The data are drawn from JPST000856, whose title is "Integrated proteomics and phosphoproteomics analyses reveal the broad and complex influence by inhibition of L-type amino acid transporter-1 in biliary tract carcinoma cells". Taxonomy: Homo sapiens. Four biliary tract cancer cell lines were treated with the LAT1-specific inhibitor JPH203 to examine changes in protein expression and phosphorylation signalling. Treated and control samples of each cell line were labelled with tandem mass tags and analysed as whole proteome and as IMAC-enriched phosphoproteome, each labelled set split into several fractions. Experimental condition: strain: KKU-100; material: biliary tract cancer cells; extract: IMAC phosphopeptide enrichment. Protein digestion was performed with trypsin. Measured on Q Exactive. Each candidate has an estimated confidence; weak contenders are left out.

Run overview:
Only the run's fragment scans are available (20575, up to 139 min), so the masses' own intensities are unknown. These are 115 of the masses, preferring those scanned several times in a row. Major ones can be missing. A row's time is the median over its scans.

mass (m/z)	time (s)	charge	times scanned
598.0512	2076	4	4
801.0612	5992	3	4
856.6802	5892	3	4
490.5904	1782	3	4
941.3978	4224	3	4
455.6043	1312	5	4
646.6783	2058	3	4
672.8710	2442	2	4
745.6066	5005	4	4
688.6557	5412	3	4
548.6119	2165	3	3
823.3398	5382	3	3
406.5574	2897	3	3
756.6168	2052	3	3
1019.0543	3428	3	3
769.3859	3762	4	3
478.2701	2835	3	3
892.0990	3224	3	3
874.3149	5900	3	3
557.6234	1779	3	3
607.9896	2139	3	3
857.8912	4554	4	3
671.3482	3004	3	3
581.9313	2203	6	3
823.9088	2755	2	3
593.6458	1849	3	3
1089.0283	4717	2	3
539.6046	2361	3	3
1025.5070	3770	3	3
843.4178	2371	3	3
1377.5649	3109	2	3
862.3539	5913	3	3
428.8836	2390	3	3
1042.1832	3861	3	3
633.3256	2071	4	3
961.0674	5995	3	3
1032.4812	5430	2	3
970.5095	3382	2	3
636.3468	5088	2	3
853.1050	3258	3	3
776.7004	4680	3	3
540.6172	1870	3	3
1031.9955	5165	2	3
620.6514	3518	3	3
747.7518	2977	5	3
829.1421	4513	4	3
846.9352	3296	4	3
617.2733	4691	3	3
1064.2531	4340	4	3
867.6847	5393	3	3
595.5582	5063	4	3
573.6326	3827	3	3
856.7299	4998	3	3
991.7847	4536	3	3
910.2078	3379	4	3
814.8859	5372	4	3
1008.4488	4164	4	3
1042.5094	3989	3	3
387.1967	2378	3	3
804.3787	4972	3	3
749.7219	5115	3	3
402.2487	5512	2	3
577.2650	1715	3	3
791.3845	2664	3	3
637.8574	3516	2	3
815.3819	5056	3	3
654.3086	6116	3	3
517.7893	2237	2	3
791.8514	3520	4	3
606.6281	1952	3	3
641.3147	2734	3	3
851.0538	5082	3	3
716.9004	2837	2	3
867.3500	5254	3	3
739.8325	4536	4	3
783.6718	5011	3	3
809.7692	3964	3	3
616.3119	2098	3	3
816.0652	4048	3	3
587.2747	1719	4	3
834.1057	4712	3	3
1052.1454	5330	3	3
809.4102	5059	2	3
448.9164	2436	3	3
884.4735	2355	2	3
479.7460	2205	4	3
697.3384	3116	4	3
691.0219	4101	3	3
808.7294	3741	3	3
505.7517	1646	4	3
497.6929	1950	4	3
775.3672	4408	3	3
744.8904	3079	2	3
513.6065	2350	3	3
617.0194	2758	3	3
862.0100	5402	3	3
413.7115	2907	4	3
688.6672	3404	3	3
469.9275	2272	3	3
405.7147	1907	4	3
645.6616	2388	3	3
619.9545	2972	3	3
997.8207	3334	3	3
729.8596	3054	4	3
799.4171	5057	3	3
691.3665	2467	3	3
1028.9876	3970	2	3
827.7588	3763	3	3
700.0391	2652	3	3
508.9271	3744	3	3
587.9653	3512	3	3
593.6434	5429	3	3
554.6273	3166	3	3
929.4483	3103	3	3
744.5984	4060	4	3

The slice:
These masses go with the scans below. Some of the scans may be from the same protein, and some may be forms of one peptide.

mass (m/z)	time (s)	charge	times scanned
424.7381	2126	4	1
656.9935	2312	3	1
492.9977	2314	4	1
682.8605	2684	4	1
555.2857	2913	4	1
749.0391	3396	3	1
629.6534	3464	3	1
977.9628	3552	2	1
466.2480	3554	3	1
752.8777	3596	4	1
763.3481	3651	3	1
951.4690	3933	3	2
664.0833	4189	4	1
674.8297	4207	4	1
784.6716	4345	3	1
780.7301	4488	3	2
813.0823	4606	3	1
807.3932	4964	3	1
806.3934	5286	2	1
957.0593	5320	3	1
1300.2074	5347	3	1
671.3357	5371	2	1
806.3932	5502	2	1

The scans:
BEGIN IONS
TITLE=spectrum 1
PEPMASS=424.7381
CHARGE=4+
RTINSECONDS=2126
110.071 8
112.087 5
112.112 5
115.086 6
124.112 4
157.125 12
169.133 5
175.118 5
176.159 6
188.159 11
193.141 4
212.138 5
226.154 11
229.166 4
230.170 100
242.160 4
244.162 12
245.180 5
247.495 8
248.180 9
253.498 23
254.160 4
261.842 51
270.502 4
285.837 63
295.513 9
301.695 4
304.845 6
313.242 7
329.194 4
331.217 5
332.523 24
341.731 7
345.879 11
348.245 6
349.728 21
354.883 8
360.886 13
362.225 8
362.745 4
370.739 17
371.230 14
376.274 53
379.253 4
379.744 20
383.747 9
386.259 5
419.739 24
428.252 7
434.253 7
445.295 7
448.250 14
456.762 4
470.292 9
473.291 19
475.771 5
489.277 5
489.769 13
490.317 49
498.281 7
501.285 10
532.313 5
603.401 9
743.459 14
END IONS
Possible sequences:
- [+229.1629]-TRPRN[+0.9840]GT[+79.9663]LNK[+229.1629] (90%)
From: Scaffold protein ILK (ILK, Q13418)
Interpreted peaks: [(112.09, "immonium R-NH3"), (230.17, "whole tag"), (244.16, "b2²⁺"), (247.50, "b4³⁺"), (285.84, "b5³⁺"), (304.85, "b6³⁺"), (331.22, "b1"), (362.23, "b4-NH3²⁺"), (370.74, "b4²⁺"), (376.27, "y1"), (419.74, "b5-NH3²⁺"), (428.25, "b5²⁺"), (448.25, "b6-NH3²⁺"), (456.76, "b6²⁺"), (470.29, "b2-NH3"), (473.29, "y2-NH3"), (490.32, "y2"), (498.28, "b7-H3PO4²⁺"), (603.40, "y3"), (743.46, "y5-H3PO4")]

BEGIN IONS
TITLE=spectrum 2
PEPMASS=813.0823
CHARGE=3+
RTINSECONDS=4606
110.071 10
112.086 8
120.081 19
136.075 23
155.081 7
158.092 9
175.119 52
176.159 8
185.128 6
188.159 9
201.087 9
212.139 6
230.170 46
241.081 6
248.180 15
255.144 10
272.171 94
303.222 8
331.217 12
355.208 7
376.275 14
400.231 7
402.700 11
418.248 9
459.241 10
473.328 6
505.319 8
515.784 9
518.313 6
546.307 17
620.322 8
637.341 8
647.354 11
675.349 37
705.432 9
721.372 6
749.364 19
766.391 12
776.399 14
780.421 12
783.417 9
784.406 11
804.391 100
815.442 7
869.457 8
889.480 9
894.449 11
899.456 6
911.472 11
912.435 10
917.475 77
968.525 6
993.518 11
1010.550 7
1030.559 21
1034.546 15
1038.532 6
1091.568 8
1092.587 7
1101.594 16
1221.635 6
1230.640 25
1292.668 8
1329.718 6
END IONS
Possible sequences:
- [+229.1629]-TSQEELLAEVVQGQSRT[+79.9663]PR (98%)
From: Zinc finger CCCH domain-containing protein 14 (ZC3H14, Q6PJT7)
Interpreted peaks: [(112.09, "immonium R-NH3"), (158.09, "y1-NH3"), (175.12, "y1"), (185.13, "int LA"), (201.09, "int AE"), (230.17, "whole tag"), (255.14, "y2-NH3"), (272.17, "y2"), (303.22, "a1"), (331.22, "b1"), (355.21, "y3-H3PO4"), (418.25, "b2"), (518.31, "a3"), (546.31, "b3"), (647.35, "a4"), (675.35, "b4"), (776.40, "a5"), (780.42, "p-H3PO4³⁺"), (783.42, "y7-H3PO4"), (804.39, "b5"), (889.48, "a6"), (911.47, "y8-H3PO4"), (917.48, "b6"), (1010.55, "y9-H3PO4"), (1030.56, "b7"), (1034.55, "b17-H3PO4²⁺"), (1101.59, "b8"), (1230.64, "b9"), (1329.72, "b10")]

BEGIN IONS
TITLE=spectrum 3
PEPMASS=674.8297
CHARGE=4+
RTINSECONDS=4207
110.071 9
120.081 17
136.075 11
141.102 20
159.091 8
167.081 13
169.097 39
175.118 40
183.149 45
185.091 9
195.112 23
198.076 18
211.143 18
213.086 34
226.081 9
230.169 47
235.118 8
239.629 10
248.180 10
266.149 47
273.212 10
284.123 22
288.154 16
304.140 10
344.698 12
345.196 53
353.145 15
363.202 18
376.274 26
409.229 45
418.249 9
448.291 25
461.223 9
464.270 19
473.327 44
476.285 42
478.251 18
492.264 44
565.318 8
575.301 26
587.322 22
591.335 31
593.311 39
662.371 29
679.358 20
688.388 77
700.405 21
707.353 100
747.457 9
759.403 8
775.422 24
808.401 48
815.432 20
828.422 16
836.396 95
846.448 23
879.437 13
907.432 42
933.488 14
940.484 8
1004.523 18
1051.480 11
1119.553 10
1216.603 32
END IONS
Possible sequences:
- [+229.1629]-DFTNEAPPAPLPDASASPLS[+79.9663]PHR (99%)
From: Myosin phosphatase Rho-interacting protein (MPRIP, Q6WCQ1)
Interpreted peaks: [(110.07, "immonium H"), (120.08, "immonium F"), (141.10, "int AP-CO"), (167.08, "int SP-H2O"), (169.10, "int AP"), (175.12, "y1"), (183.15, "int PL-CO"), (185.09, "int SP"), (195.11, "int PP"), (211.14, "int PL"), (213.09, "int PD"), (230.17, "whole tag"), (235.12, "int PH"), (239.63, "y4-H3PO4²⁺"), (266.15, "int APP"), (284.12, "int PDA"), (344.70, "y6-H3PO4²⁺"), (345.20, "b1"), (363.20, "int PPAP"), (409.23, "y3"), (464.27, "a2"), (476.29, "int PPAPL"), (478.25, "y4-H3PO4"), (492.26, "b2"), (565.32, "a3"), (575.30, "b3-H2O"), (591.34, "y5-H3PO4"), (593.31, "b3"), (679.36, "a4"), (688.39, "y6-H3PO4"), (707.35, "b4"), (775.42, "y7-H3PO4"), (808.40, "a5"), (836.40, "b5"), (846.45, "y8-H3PO4"), (879.44, "a6"), (907.43, "b6"), (933.49, "y9-H3PO4"), (1004.52, "y10-H3PO4"), (1119.55, "y11-H3PO4"), (1216.60, "y12-H3PO4")]

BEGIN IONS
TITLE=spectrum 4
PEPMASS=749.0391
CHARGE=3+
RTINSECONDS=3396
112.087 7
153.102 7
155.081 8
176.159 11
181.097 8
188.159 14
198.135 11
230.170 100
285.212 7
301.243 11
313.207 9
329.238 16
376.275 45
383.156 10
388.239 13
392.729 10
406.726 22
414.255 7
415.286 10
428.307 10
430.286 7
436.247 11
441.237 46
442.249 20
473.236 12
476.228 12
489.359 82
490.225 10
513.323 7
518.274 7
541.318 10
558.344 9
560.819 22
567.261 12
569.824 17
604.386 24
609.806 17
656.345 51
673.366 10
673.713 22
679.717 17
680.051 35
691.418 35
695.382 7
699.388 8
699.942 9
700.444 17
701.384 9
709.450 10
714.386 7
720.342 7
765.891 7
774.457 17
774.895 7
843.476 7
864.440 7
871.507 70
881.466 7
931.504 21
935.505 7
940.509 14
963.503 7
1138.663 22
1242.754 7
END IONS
Possible sequences:
- [+229.1629]-M[+15.9949]EVDRS[+79.9663]PGLPM[+15.9949]SDLK[+229.1629] (99%)
From: Myosin phosphatase Rho-interacting protein (MPRIP, Q6WCQ1)
Interpreted peaks: [(112.09, "immonium R-NH3"), (230.17, "whole tag"), (376.28, "y1"), (442.25, "b2-CH4SO"), (473.24, "b6-H3PO4²⁺"), (489.36, "y2"), (541.32, "b3-CH4SO"), (604.39, "y3"), (656.35, "b4-CH4SO"), (691.42, "y4"), (720.34, "b4"), (774.46, "y5-CH4SO"), (871.51, "y6-CH4SO"), (935.51, "y6"), (1138.66, "y9-CH4SO")]

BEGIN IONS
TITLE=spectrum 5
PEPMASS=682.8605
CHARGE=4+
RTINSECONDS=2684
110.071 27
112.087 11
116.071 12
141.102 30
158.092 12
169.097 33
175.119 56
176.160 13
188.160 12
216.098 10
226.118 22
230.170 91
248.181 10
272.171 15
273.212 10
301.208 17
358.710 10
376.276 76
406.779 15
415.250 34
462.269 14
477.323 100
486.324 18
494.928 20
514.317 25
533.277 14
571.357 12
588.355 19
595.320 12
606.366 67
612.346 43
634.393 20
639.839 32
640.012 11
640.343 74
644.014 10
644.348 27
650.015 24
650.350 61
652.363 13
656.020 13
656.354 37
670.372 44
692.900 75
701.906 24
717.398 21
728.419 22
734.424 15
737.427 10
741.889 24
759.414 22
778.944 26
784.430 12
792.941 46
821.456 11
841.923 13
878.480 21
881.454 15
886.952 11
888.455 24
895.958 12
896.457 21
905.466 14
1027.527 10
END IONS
Possible sequences:
- [+229.1629]-K[+229.1629]RS[+79.9663]ELSQDAEPAGSQETK[+229.1629] (70%)
- [+229.1629]-K[+229.1629]RSELS[+79.9663]QDAEPAGSQETK[+229.1629] (30%)
From: U3 small nucleolar RNA-associated protein 14 homolog A (UTP14A, Q9BVJ6)
Interpreted peaks, taking the likeliest candidate: [(112.09, "immonium R-NH3"), (216.10, "int AGS"), (226.12, "int PAG"), (230.17, "whole tag"), (358.71, "y4-H2O²⁺"), (376.28, "y1"), (406.78, "b3-H3PO4²⁺"), (477.32, "y2"), (494.93, "b8³⁺"), (571.36, "b6-H3PO4²⁺"), (588.36, "y3-H2O"), (606.37, "y3"), (692.90, "b8-H3PO4²⁺"), (717.40, "y4-NH3"), (728.42, "b9-H3PO4²⁺"), (734.42, "y4"), (741.89, "b8²⁺"), (792.94, "b10-H3PO4²⁺"), (821.46, "y5"), (841.92, "b10²⁺"), (878.48, "y6"), (881.45, "b11-H2O²⁺")]

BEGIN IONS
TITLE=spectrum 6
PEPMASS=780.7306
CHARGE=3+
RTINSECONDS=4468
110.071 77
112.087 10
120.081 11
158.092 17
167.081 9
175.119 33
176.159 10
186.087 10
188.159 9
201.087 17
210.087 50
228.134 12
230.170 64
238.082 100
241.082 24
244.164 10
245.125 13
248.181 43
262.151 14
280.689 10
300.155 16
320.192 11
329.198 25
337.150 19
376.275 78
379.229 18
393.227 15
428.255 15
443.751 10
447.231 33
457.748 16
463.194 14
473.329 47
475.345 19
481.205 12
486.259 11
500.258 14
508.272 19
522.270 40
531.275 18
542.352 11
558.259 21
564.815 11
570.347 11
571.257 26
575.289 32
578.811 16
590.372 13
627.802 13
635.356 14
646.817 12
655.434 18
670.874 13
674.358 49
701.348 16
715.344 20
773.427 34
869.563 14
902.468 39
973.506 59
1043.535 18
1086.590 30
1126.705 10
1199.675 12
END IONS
Possible sequences:
- [+229.1629]-TRTS[+79.9663]QEELLAEVVQGQSR (50%)
- [+229.1629]-TRT[+79.9663]SQEELLAEVVQGQSR (35%)
- [+229.1629]-T[+79.9663]RTSQEELLAEVVQGQSR (10%)
From: Zinc finger CCCH domain-containing protein 14 (ZC3H14, Q6PJT7)
Interpreted peaks, taking the likeliest candidate: [(112.09, "immonium R-NH3"), (158.09, "y1-NH3"), (175.12, "y1"), (186.09, "int QG"), (201.09, "int AE"), (228.13, "int VQ"), (230.17, "whole tag"), (244.16, "b2²⁺"), (245.13, "y2-NH3"), (262.15, "y2"), (300.16, "int AEV"), (329.20, "b4-H3PO4²⁺"), (393.23, "b5-H3PO4²⁺"), (447.23, "y4"), (457.75, "b6-H3PO4²⁺"), (522.27, "b7-H3PO4²⁺"), (558.26, "y5-NH3"), (571.26, "b7²⁺"), (575.29, "y5"), (578.81, "b8-H3PO4²⁺"), (627.80, "b8²⁺"), (635.36, "b9-H3PO4²⁺"), (670.87, "b10-H3PO4²⁺"), (674.36, "y6"), (773.43, "y7"), (902.47, "y8"), (973.51, "y9"), (1043.54, "b7-H3PO4"), (1086.59, "y10"), (1199.68, "y11")]

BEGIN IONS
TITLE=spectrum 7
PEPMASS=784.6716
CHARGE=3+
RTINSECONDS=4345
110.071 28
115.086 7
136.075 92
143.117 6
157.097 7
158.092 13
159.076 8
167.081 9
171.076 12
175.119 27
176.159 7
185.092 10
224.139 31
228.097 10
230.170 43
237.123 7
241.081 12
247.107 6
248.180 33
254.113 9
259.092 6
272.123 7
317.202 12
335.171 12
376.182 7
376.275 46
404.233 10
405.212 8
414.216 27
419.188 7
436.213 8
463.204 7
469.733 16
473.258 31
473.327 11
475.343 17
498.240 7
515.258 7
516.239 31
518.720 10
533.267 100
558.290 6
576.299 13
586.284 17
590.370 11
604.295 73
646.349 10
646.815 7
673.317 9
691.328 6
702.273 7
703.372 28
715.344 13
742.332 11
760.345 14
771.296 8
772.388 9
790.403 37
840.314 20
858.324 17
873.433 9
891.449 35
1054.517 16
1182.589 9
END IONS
Possible sequences:
- [+229.1629]-SSS[+79.9663]MSS[+79.9663]LTGAYTSGIPSSSR (70%)
- [+229.1629]-SSS[+79.9663]MSSLT[+79.9663]GAYTSGIPSSSR (15%)
- [+229.1629]-SSS[+79.9663]MS[+79.9663]SLTGAYTSGIPSSSR (5%)
From: Nuclear envelope pore membrane protein POM 121C (POM121C, A8CG34)
Interpreted peaks, taking the likeliest candidate: [(136.08, "immonium Y"), (157.10, "int PS-CO"), (158.09, "y1-NH3"), (159.08, "int TG"), (167.08, "int PS-H2O"), (175.12, "y1"), (185.09, "int PS"), (230.17, "whole tag"), (254.11, "int PSS-H2O"), (272.12, "int PSS"), (317.20, "b1"), (404.23, "b2"), (419.19, "y4-NH3"), (436.21, "y4"), (473.26, "b3-H3PO4"), (515.26, "y5-H2O"), (516.24, "y5-NH3"), (533.27, "y5"), (604.30, "b4-H3PO4"), (646.35, "y6"), (691.33, "b5-H3PO4"), (702.27, "b4"), (703.37, "y7"), (771.30, "b5-H2O"), (772.39, "y8-H2O"), (790.40, "y8"), (858.32, "b6-H3PO4"), (873.43, "y9-H2O"), (891.45, "y9"), (1054.52, "y10")]

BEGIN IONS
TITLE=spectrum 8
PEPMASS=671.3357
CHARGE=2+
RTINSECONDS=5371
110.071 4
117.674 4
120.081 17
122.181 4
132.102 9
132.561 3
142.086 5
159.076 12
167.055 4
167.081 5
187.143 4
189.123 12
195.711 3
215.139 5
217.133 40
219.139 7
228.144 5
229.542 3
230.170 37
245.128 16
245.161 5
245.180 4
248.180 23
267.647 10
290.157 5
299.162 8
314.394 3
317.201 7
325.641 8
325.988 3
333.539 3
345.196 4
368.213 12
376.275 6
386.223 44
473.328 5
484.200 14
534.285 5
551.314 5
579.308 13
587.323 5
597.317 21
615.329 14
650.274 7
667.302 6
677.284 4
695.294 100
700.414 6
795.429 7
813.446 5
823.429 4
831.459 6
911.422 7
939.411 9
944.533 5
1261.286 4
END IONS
Possible sequences:
- [+229.1629]-SS[+79.9663]PNPFITGL (98%)
From: Synaptojanin-1 (SYNJ1, O43426)
Interpreted peaks: [(120.08, "immonium F"), (132.10, "y1"), (189.12, "y2"), (230.17, "whole tag"), (317.20, "b1"), (386.22, "b2-H3PO4"), (484.20, "b2"), (597.32, "b4-H3PO4"), (667.30, "a4"), (677.28, "b4-H2O"), (695.29, "b4"), (911.42, "a6"), (939.41, "b6")]

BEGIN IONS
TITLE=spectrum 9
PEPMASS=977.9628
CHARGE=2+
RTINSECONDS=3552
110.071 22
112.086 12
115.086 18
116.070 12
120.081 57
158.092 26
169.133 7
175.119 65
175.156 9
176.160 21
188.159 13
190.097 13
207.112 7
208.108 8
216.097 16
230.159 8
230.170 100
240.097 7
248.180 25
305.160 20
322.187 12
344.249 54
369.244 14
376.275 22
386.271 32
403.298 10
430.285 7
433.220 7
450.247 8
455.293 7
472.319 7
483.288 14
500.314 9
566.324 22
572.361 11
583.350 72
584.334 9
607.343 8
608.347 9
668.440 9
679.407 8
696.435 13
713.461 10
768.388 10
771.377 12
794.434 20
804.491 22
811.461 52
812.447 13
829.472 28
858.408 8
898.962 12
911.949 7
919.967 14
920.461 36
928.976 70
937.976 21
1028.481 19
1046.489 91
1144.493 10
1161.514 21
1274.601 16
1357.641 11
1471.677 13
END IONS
Possible sequences:
- [+229.1629]-RNT[+79.9663]IDSTSSFSQFR (98%)
From: CDK5 and ABL1 enzyme substrate 1 (CABLES1, Q8TDN4)
Interpreted peaks: [(112.09, "immonium R-NH3"), (120.08, "immonium F"), (158.09, "y1-NH3"), (175.12, "y1"), (216.10, "int SQ"), (230.17, "whole tag"), (305.16, "y2-NH3"), (322.19, "y2"), (386.27, "b1"), (433.22, "y3-NH3"), (450.25, "y3"), (472.32, "a2"), (483.29, "b2-NH3"), (500.31, "b2"), (583.35, "b3-H3PO4"), (696.44, "b4-H3PO4"), (768.39, "b12-H3PO4²⁺"), (771.38, "y6"), (811.46, "b5-H3PO4"), (858.41, "y7"), (928.98, "p-H3PO4²⁺"), (1028.48, "y9-H2O"), (1046.49, "y9"), (1144.49, "y10-NH3"), (1161.51, "y10"), (1274.60, "y11"), (1357.64, "y12-H3PO4"), (1471.68, "y13-H3PO4")]

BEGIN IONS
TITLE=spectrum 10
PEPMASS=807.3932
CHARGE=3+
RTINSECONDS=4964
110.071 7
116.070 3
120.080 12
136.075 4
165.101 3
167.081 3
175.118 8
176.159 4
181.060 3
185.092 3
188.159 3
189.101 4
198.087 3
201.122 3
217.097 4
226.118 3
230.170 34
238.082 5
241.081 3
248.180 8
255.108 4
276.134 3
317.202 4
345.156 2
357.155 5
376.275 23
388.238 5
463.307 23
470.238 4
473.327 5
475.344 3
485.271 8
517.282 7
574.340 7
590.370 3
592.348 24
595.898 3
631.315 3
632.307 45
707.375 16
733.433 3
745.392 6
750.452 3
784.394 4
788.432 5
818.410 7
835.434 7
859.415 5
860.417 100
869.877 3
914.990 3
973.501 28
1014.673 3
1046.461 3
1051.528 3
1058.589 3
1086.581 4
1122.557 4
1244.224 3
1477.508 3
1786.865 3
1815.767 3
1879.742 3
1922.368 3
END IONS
Possible sequences:
- [+229.1629]-SAEDLDLLNAS[+79.9663]FQDESK[+229.1629] (99%)
From: Synaptojanin-1 (SYNJ1, O43426)
Interpreted peaks: [(120.08, "immonium F"), (230.17, "whole tag"), (276.13, "int FQ"), (317.20, "b1"), (376.28, "y1"), (388.24, "b2"), (463.31, "y2"), (517.28, "b3"), (574.34, "y3-H2O"), (592.35, "y3"), (632.31, "b4"), (707.38, "y4"), (745.39, "b5"), (818.41, "y5-NH3"), (835.43, "y5"), (860.42, "b6"), (973.50, "b7"), (1051.53, "y7-H3PO4"), (1058.59, "a8"), (1086.58, "b8"), (1122.56, "y8-H3PO4")]

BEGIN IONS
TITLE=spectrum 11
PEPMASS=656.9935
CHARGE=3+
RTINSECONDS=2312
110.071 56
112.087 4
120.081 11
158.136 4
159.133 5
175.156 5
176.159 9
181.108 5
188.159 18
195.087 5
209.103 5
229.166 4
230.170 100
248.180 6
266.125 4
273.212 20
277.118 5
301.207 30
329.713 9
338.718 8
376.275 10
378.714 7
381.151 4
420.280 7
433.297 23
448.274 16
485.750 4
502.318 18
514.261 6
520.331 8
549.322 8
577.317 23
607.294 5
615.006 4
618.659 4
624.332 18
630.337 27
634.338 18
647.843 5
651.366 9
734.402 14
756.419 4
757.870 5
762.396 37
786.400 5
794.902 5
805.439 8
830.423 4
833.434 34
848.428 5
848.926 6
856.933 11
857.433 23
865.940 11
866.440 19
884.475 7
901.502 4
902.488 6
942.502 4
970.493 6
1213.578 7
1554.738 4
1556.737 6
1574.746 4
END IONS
Possible sequences:
- [+229.1629]-AFEGQAHGADRS[+79.9663]GK[+229.1629] (99%)
From: Solute carrier family 2, facilitated glucose transporter member 14 (SLC2A14, Q8TDB8) (or a close relative)
Interpreted peaks: [(110.07, "immonium H"), (112.09, "immonium R-NH3"), (120.08, "immonium F"), (181.11, "int AH-CO"), (195.09, "int HG"), (209.10, "int AH"), (230.17, "whole tag"), (266.13, "int AHG"), (273.21, "a1"), (277.12, "int FE"), (301.21, "b1"), (329.71, "y4-H3PO4²⁺"), (376.28, "y1"), (381.15, "int HGAD"), (420.28, "a2"), (433.30, "y2"), (448.27, "b2"), (485.75, "b7²⁺"), (502.32, "y3-H3PO4"), (514.26, "b8²⁺"), (549.32, "a3"), (577.32, "b3"), (607.29, "b10²⁺"), (624.33, "p-H3PO4³⁺"), (634.34, "b4"), (647.84, "y11-H3PO4²⁺"), (734.40, "a5"), (762.40, "b5"), (805.44, "a6"), (833.43, "b6"), (901.50, "y7-H3PO4"), (942.50, "a7"), (970.49, "b7"), (1213.58, "b10")]

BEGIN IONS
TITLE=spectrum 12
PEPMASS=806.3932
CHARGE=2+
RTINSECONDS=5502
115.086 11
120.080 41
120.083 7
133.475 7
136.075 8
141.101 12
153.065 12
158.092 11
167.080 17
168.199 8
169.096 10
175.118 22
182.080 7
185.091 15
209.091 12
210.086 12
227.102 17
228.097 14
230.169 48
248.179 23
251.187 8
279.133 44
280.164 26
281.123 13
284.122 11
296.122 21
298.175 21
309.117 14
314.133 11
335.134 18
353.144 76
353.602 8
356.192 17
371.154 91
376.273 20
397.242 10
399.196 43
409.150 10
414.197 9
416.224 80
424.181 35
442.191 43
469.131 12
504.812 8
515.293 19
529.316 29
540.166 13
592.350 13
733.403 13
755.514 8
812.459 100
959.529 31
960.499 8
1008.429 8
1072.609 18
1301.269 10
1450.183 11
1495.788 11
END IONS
Possible sequences:
- [+42.0106]-TTS[+79.9663]GALFPSLVPGSR (55%)
- [+42.0106]-TT[+79.9663]SGALFPSLVPGSR (30%)
- [+42.0106]-T[+79.9663]TSGALFPSLVPGSR (15%)
From: Proteasomal ubiquitin receptor ADRM1 (ADRM1, Q16186)
Interpreted peaks, taking the likeliest candidate: [(120.08, "immonium F"), (158.09, "y1-NH3"), (167.08, "int PS-H2O"), (175.12, "y1"), (185.09, "int PS"), (227.10, "b2-H2O"), (280.16, "int PSL-H2O"), (298.18, "int PSL"), (314.13, "b3-H3PO4"), (371.15, "b4-H3PO4"), (397.24, "int PSLV"), (399.20, "y4-NH3"), (416.22, "y4"), (442.19, "b5-H3PO4"), (469.13, "b4"), (515.29, "y5"), (540.17, "b5"), (812.46, "y8"), (959.53, "y9"), (1072.61, "y10")]

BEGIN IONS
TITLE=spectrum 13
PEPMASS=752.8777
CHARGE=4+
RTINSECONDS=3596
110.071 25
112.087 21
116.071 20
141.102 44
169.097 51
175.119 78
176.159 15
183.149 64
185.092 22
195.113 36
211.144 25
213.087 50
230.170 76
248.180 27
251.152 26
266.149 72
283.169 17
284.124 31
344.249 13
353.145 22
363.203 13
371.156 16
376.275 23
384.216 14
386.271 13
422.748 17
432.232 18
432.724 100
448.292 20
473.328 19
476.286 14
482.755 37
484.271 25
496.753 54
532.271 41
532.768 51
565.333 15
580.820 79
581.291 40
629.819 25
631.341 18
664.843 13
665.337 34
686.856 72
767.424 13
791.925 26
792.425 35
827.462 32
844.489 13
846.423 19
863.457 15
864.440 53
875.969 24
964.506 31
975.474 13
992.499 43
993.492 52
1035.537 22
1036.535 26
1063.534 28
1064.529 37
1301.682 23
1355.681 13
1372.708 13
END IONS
Possible sequences:
- [+229.1629]-RDFTNEAPPAPLPDASASPLS[+79.9663]PHRR (85%)
From: Myosin phosphatase Rho-interacting protein (MPRIP, Q6WCQ1)
Interpreted peaks: [(110.07, "immonium H"), (112.09, "immonium R-NH3"), (175.12, "y1"), (230.17, "whole tag"), (251.15, "b2²⁺"), (266.15, "int APP"), (283.17, "y4²⁺"), (284.12, "int PDA"), (363.20, "int PPAP"), (371.16, "int PDAS"), (386.27, "b1"), (422.75, "y7-H3PO4²⁺"), (432.23, "b5²⁺"), (476.29, "int PPAPL"), (484.27, "b2-NH3"), (496.75, "b6²⁺"), (532.27, "b7²⁺"), (565.33, "y4"), (580.82, "y11-H3PO4²⁺"), (581.29, "int PLPDAS"), (631.34, "b3-NH3"), (664.84, "b10²⁺"), (686.86, "y13-H3PO4²⁺"), (791.93, "y15-H3PO4²⁺"), (792.43, "y15-H3PO4²⁺ isotope"), (844.49, "y7-H3PO4"), (846.42, "b5-NH3"), (863.46, "b5"), (964.51, "a6"), (975.47, "b6-NH3"), (992.50, "b6"), (1035.54, "a7"), (1036.54, "a7 isotope"), (1063.53, "b7"), (1064.53, "b7 isotope"), (1372.71, "y13-H3PO4")]

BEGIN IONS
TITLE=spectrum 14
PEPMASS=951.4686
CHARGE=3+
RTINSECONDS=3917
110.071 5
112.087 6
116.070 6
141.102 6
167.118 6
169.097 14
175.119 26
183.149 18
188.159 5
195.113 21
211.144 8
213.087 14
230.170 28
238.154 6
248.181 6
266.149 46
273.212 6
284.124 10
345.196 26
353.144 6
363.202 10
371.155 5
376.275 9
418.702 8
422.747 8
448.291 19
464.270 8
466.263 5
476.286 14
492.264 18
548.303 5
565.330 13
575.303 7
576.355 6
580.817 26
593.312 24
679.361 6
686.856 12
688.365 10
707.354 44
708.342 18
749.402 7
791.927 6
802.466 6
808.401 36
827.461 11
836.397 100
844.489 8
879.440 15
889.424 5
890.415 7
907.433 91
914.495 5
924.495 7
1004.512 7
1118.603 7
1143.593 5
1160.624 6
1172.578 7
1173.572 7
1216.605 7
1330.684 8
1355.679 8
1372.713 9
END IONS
Compared with scan 3, this peptide measures about 156.09 Da heavier. Recurring here: that scan's b1, b2, b3, b4, b5, b6 and y1. Shifted by that mass: that scan's y3 to 565.33 (y4 here).
Possible sequences:
- [+229.1629]-DFTNEAPPAPLPDASASPLS[+79.9663]PHRR (90%)
- [+229.1629]-DFTNEAPPAPLPDASAS[+79.9663]PLSPHRR (5%)
From: Myosin phosphatase Rho-interacting protein (MPRIP, Q6WCQ1)
Interpreted peaks, taking the likeliest candidate: [(110.07, "immonium H"), (112.09, "immonium R-NH3"), (141.10, "int AP-CO"), (167.12, "int PP-CO"), (169.10, "int AP"), (175.12, "y1"), (183.15, "int PL-CO"), (195.11, "int PP"), (211.14, "int PL"), (213.09, "int PD"), (230.17, "whole tag"), (266.15, "int APP"), (284.12, "int PDA"), (345.20, "b1"), (363.20, "int PPAP"), (371.16, "int PDAS"), (422.75, "y7-H3PO4²⁺"), (464.27, "a2"), (466.26, "y8-H3PO4²⁺"), (476.29, "int PPAPL"), (492.26, "b2"), (548.30, "y4-NH3"), (565.33, "y4"), (575.30, "b3-H2O"), (580.82, "y11-H3PO4²⁺"), (593.31, "b3"), (679.36, "a4"), (686.86, "y13-H3PO4²⁺"), (707.35, "b4"), (791.93, "y15-H3PO4²⁺"), (808.40, "a5"), (836.40, "b5"), (844.49, "y7-H3PO4"), (879.44, "a6"), (889.42, "b6-H2O"), (890.42, "b6-NH3"), (907.43, "b6"), (924.50, "y18-H3PO4²⁺"), (1160.62, "y11-H3PO4"), (1172.58, "b9"), (1173.57, "b9 isotope"), (1372.71, "y13-H3PO4")]

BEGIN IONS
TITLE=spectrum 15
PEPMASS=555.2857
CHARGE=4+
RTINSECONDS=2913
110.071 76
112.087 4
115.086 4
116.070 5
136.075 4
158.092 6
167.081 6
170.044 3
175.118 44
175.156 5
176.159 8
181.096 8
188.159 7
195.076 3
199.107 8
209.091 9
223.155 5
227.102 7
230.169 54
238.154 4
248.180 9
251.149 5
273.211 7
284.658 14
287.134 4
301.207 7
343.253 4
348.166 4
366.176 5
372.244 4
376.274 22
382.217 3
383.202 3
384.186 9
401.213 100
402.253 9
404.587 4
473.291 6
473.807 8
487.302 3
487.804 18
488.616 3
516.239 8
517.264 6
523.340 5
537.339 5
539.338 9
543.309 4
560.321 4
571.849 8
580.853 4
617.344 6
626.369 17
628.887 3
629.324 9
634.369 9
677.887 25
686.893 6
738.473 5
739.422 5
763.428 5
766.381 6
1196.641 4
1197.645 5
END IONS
Possible sequences:
- [+229.1629]-ATASGK[+229.1629]VS[+79.9663]PDHLDPER (99%)
From: Zinc finger FYVE domain-containing protein 26 (ZFYVE26, Q68DK2)
Interpreted peaks: [(110.07, "immonium H"), (112.09, "immonium R-NH3"), (158.09, "y1-NH3"), (175.12, "y1"), (199.11, "int PE-CO"), (209.09, "int PE-H2O"), (223.16, "int HL-CO"), (227.10, "int PE"), (230.17, "whole tag"), (251.15, "int HL"), (273.21, "a1"), (287.13, "y2-NH3"), (301.21, "b1"), (366.18, "int DHL"), (383.20, "y3-H2O"), (384.19, "y3-NH3"), (401.21, "y3"), (402.25, "b2"), (473.29, "b3"), (487.80, "b6²⁺"), (516.24, "y4"), (537.34, "b7²⁺"), (560.32, "b4"), (571.85, "b8-H3PO4²⁺"), (617.34, "b5"), (629.32, "y5"), (677.89, "b10-H3PO4²⁺"), (766.38, "y6")]

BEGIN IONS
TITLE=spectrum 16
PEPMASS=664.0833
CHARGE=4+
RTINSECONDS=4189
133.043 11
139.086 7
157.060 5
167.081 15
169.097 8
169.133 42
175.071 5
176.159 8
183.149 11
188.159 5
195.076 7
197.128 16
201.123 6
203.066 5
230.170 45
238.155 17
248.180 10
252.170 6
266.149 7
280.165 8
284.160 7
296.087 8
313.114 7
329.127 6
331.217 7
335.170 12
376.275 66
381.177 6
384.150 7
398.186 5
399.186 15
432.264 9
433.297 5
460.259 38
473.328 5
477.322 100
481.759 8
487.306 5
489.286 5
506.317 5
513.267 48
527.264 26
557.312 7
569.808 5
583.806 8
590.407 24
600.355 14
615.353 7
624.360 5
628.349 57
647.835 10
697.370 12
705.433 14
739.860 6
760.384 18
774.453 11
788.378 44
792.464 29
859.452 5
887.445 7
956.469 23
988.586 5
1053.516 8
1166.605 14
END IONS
Possible sequences:
- [+229.1629]-TEPAC[+57.0215]VS[+79.9663]PIQNSAPVSDLTK[+229.1629] at M+1 (99%)
From: Zinc finger protein basonuclin-2 (BNC2, Q6ZN30)
Interpreted peaks: [(133.04, "immonium C(cam)"), (169.10, "int PA"), (169.13, "int PV-CO"), (175.07, "int SD-CO"), (197.13, "int PV"), (203.07, "int SD"), (230.17, "whole tag"), (266.15, "int PVS-H2O"), (284.16, "int PVS"), (329.13, "int PAC[+57.0215]"), (331.22, "b1"), (376.28, "y1"), (399.19, "int PVSD"), (432.26, "a2"), (460.26, "b2"), (477.32, "y2"), (557.31, "b3"), (590.41, "y3"), (600.36, "a4"), (628.35, "b4"), (705.43, "y4"), (760.38, "a5"), (774.45, "y5-H2O"), (788.38, "b5"), (792.46, "y5"), (859.45, "a6"), (887.45, "b6"), (956.47, "b7-H3PO4"), (988.59, "y7"), (1053.52, "b8-H3PO4"), (1166.61, "b9-H3PO4")]

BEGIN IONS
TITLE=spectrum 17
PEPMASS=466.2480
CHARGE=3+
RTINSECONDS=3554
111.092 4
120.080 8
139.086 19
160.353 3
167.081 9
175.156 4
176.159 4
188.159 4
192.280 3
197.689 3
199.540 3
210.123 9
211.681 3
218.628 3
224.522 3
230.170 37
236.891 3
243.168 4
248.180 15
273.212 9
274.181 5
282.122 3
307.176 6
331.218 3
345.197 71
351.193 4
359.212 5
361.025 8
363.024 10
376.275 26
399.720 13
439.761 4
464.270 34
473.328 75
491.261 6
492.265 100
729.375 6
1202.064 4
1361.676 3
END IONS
Possible sequences:
- [+229.1629]-DFPAS[+79.9663]PPK[+229.1629] (99%)
From: Ubiquitin-conjugating enzyme E2 S (UBE2S, Q16763)
Interpreted peaks: [(120.08, "immonium F"), (230.17, "whole tag"), (345.20, "b1"), (376.28, "y1"), (464.27, "a2"), (473.33, "y2"), (492.27, "b2"), (729.38, "b5-H3PO4")]

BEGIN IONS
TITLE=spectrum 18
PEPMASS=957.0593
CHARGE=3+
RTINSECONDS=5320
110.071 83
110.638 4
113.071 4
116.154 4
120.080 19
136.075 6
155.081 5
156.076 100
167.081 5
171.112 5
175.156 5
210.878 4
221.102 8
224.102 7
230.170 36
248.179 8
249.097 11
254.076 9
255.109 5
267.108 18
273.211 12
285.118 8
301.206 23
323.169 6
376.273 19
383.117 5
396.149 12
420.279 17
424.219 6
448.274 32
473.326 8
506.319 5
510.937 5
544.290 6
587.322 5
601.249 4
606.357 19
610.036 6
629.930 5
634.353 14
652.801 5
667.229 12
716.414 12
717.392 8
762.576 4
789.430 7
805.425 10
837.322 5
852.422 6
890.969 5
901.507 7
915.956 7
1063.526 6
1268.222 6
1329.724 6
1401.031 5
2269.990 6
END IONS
Possible sequences:
- [+229.1629]-AFWM[+15.9949]AIGGDRDEIEGLS[+79.9663]S[+79.9663]DEEH (90%)
From: Alpha- and gamma-adaptin-binding protein p34 (AAGAB, Q6PD74)
Interpreted peaks: [(110.07, "immonium H"), (120.08, "immonium F"), (156.08, "y1"), (171.11, "int IG"), (230.17, "whole tag"), (267.11, "y2-H2O"), (273.21, "a1"), (285.12, "y2"), (301.21, "b1"), (396.15, "y3-H2O"), (420.28, "a2"), (448.27, "b2"), (606.36, "a3"), (634.35, "b3"), (717.39, "b4-CH4SO"), (852.42, "b5"), (901.51, "b6-CH4SO")]

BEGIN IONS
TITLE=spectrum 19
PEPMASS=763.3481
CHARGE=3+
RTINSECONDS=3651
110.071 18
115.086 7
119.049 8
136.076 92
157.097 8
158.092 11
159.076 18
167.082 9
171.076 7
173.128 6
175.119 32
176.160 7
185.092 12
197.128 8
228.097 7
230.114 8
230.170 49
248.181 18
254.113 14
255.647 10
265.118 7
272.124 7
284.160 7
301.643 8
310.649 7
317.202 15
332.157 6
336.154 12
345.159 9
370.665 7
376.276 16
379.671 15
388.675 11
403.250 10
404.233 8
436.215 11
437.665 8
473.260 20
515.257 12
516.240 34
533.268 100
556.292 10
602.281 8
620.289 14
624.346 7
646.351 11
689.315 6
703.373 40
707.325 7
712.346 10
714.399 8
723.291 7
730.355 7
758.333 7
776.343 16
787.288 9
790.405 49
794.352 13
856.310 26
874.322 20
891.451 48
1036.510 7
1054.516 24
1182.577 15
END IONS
Possible sequences:
- [+229.1629]-SSS[+79.9663]M[+15.9949]SSLTGAYTSGIPSSSR (90%)
From: Nuclear envelope pore membrane protein POM 121C (POM121C, A8CG34)
Interpreted peaks: [(136.08, "immonium Y"), (157.10, "int PS-CO"), (158.09, "y1-NH3"), (159.08, "int TG"), (167.08, "int PS-H2O"), (175.12, "y1"), (185.09, "int PS"), (230.11, "int TGA"), (230.17, "whole tag"), (254.11, "int PSS-H2O"), (265.12, "int YT"), (272.12, "int PSS"), (317.20, "b1"), (332.16, "y3-NH3"), (336.15, "int AYT"), (404.23, "b2"), (436.22, "y4"), (473.26, "b3-H3PO4"), (515.26, "y5-H2O"), (516.24, "y5-NH3"), (533.27, "y5"), (620.29, "b4-H3PO4"), (646.35, "y6"), (703.37, "y7"), (707.33, "b5-H3PO4"), (787.29, "b5-H2O"), (790.41, "y8"), (794.35, "b6-H3PO4"), (874.32, "b6-H2O"), (891.45, "y9"), (1036.51, "y10-H2O"), (1054.52, "y10"), (1182.58, "y12")]

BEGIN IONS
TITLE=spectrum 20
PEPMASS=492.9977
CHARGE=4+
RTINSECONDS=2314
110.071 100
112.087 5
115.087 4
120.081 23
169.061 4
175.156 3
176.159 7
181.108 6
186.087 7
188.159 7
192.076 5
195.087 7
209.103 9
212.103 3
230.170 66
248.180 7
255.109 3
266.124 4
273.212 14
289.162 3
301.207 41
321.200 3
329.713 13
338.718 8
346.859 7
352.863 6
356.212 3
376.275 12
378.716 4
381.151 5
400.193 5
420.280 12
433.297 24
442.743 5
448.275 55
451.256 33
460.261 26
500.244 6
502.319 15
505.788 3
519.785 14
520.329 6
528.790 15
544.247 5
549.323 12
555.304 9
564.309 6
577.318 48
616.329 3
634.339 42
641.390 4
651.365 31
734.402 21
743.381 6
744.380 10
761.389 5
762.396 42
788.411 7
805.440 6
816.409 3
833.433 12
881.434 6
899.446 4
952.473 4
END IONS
Same neutral mass as scan 11, at another charge and at about the same time. Shared peaks include scan 11's b1, b2, b3, b4, b5, b6, y1 and y2.
Possible sequences:
- [+229.1629]-AFEGQAHGADRS[+79.9663]GK[+229.1629] (99%)
From: Solute carrier family 2, facilitated glucose transporter member 14 (SLC2A14, Q8TDB8) (or a close relative)
Interpreted peaks: [(110.07, "immonium H"), (112.09, "immonium R-NH3"), (120.08, "immonium F"), (181.11, "int AH-CO"), (186.09, "int GQ"), (195.09, "int HG"), (209.10, "int AH"), (230.17, "whole tag"), (266.12, "int AHG"), (273.21, "a1"), (301.21, "b1"), (329.71, "y4-H3PO4²⁺"), (376.28, "y1"), (381.15, "int HGAD"), (400.19, "int GADR"), (420.28, "a2"), (433.30, "y2"), (448.28, "b2"), (451.26, "y7-H3PO4²⁺"), (500.24, "y7²⁺"), (502.32, "y3-H3PO4"), (519.79, "y8-H3PO4²⁺"), (549.32, "a3"), (555.30, "y9-H3PO4²⁺"), (577.32, "b3"), (616.33, "b4-H2O"), (634.34, "b4"), (734.40, "a5"), (744.38, "b5-H2O"), (762.40, "b5"), (805.44, "a6"), (816.41, "b6-NH3"), (833.43, "b6")]

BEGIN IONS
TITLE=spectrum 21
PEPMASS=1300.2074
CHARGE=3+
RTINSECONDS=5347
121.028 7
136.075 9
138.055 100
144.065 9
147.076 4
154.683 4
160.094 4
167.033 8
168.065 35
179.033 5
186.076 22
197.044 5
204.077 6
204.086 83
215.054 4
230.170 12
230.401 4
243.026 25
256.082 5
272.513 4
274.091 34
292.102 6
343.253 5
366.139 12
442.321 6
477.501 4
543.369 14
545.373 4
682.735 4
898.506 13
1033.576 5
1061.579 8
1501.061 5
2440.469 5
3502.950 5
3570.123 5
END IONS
Possible sequences: none found

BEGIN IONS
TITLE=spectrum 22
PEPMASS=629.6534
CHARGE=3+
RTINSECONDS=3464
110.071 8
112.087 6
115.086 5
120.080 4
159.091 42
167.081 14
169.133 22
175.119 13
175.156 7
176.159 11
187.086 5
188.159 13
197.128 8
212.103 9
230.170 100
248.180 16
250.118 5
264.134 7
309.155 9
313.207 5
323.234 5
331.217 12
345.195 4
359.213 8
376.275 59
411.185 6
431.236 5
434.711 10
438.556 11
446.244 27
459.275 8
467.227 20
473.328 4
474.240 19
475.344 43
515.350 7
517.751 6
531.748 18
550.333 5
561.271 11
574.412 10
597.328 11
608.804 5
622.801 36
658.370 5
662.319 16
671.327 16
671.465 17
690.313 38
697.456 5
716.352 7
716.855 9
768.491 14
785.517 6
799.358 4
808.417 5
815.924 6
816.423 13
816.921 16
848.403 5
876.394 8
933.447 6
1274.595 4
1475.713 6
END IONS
Possible sequences:
- [+229.1629]-EDSEWQAS[+79.9663]LRK[+229.1629] (90%)
From: SH2 domain-containing protein 4A (SH2D4A, Q9H788)
Interpreted peaks: [(112.09, "immonium R-NH3"), (159.09, "immonium W"), (230.17, "whole tag"), (323.23, "y3²⁺"), (331.22, "a1"), (359.21, "b1"), (376.28, "y1"), (446.24, "a2"), (474.24, "b2"), (515.35, "y2-NH3"), (550.33, "y7-H3PO4²⁺"), (561.27, "b3"), (658.37, "y9-H3PO4²⁺"), (662.32, "a4"), (690.31, "b4"), (785.52, "y5-H3PO4"), (848.40, "a5"), (876.39, "b5")]

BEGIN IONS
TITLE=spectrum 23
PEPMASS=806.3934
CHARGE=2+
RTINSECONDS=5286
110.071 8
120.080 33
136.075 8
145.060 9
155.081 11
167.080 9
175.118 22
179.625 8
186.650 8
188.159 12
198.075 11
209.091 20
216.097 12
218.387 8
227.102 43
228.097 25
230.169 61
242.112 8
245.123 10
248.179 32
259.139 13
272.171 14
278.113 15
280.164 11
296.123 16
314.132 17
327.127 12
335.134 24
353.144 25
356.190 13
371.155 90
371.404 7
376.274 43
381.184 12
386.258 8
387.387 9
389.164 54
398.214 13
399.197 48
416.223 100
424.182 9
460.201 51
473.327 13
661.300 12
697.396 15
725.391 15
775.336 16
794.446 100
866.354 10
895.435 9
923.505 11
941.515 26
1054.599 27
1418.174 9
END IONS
Possible sequences:
- [+42.0106]-TTSGALFPS[+79.9663]LVPGSR (99%)
From: Proteasomal ubiquitin receptor ADRM1 (ADRM1, Q16186)
Interpreted peaks: [(120.08, "immonium F"), (145.06, "int SG"), (155.08, "int PG"), (175.12, "y1"), (216.10, "int SGA"), (227.10, "b2-H2O"), (242.11, "int PGS"), (245.12, "y2-NH3"), (314.13, "b3-H2O"), (371.16, "b4-H2O"), (389.16, "b4"), (398.21, "y4-H2O"), (399.20, "y4-NH3"), (416.22, "y4"), (460.20, "b5"), (697.40, "y7-H3PO4"), (794.45, "y8-H3PO4"), (941.52, "y9-H3PO4"), (1054.60, "y10-H3PO4")]

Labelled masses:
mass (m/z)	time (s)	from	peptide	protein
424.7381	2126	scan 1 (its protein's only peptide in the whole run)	[+229.1629]-TRPRN[+0.9840]GT[+79.9663]LNK[+229.1629]	ILK (rests on one peptide)
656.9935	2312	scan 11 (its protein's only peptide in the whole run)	[+229.1629]-AFEGQAHGADRS[+79.9663]GK[+229.1629]	SLC2A14 (or a close relative) (rests on one peptide)
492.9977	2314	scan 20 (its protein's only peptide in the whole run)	[+229.1629]-AFEGQAHGADRS[+79.9663]GK[+229.1629]	SLC2A14 (or a close relative) (rests on one peptide)
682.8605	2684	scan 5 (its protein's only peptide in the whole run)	[+229.1629]-K[+229.1629]RS[+79.9663]ELSQDAEPAGSQETK[+229.1629] (site uncertain)	UTP14A (rests on one peptide)
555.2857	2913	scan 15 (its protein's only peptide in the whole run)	[+229.1629]-ATASGK[+229.1629]VS[+79.9663]PDHLDPER	ZFYVE26 (rests on one peptide)
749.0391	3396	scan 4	[+229.1629]-M[+15.9949]EVDRS[+79.9663]PGLPM[+15.9949]SDLK[+229.1629]	MPRIP
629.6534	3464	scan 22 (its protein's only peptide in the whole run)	[+229.1629]-EDSEWQAS[+79.9663]LRK[+229.1629]	SH2D4A (rests on one peptide)
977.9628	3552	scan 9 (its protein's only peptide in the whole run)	[+229.1629]-RNT[+79.9663]IDSTSSFSQFR	CABLES1 (rests on one peptide)
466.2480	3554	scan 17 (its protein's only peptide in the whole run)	[+229.1629]-DFPAS[+79.9663]PPK[+229.1629]	UBE2S (rests on one peptide)
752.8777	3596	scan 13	[+229.1629]-RDFTNEAPPAPLPDASASPLS[+79.9663]PHRR	MPRIP
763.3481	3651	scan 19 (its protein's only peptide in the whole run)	[+229.1629]-SSS[+79.9663]M[+15.9949]SSLTGAYTSGIPSSSR	POM121C (rests on one peptide)
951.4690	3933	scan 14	[+229.1629]-DFTNEAPPAPLPDASASPLS[+79.9663]PHRR (site uncertain)	MPRIP
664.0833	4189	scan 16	[+229.1629]-TEPAC[+57.0215]VS[+79.9663]PIQNSAPVSDLTK[+229.1629] at M+1	BNC2
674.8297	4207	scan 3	[+229.1629]-DFTNEAPPAPLPDASASPLS[+79.9663]PHR	MPRIP
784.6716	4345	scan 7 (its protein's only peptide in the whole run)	[+229.1629]-SSS[+79.9663]MSS[+79.9663]LTGAYTSGIPSSSR (site uncertain)	POM121C (rests on one peptide)
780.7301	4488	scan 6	[+229.1629]-TRTS[+79.9663]QEELLAEVVQGQSR (site uncertain)	ZC3H14
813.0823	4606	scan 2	[+229.1629]-TSQEELLAEVVQGQSRT[+79.9663]PR	ZC3H14
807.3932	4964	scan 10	[+229.1629]-SAEDLDLLNAS[+79.9663]FQDESK[+229.1629]	SYNJ1
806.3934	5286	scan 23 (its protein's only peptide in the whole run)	[+42.0106]-TTSGALFPS[+79.9663]LVPGSR	ADRM1 (rests on one peptide)
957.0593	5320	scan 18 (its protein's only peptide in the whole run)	[+229.1629]-AFWM[+15.9949]AIGGDRDEIEGLS[+79.9663]S[+79.9663]DEEH	AAGAB (rests on one peptide)
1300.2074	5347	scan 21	unknown	-
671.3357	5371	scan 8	[+229.1629]-SS[+79.9663]PNPFITGL	SYNJ1
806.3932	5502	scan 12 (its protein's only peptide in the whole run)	[+42.0106]-TTS[+79.9663]GALFPSLVPGSR (site uncertain)	ADRM1 (rests on one peptide)

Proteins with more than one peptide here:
- Scans 2 and 6: 2 peptides of Zinc finger CCCH domain-containing protein 14 (ZC3H14, Q6PJT7). These scans cover residues 387-407 of its 736 residues.
- Scans 3, 4, 13 and 14: 4 peptides of Myosin phosphatase Rho-interacting protein (MPRIP, Q6WCQ1). These scans cover residues 345-369 and 614-628 of its 1025 residues.
- Scans 8 and 10: 2 peptides of Synaptojanin-1 (SYNJ1, O43426). These scans cover residues 820-836 and 1391-1400 of its 1573 residues.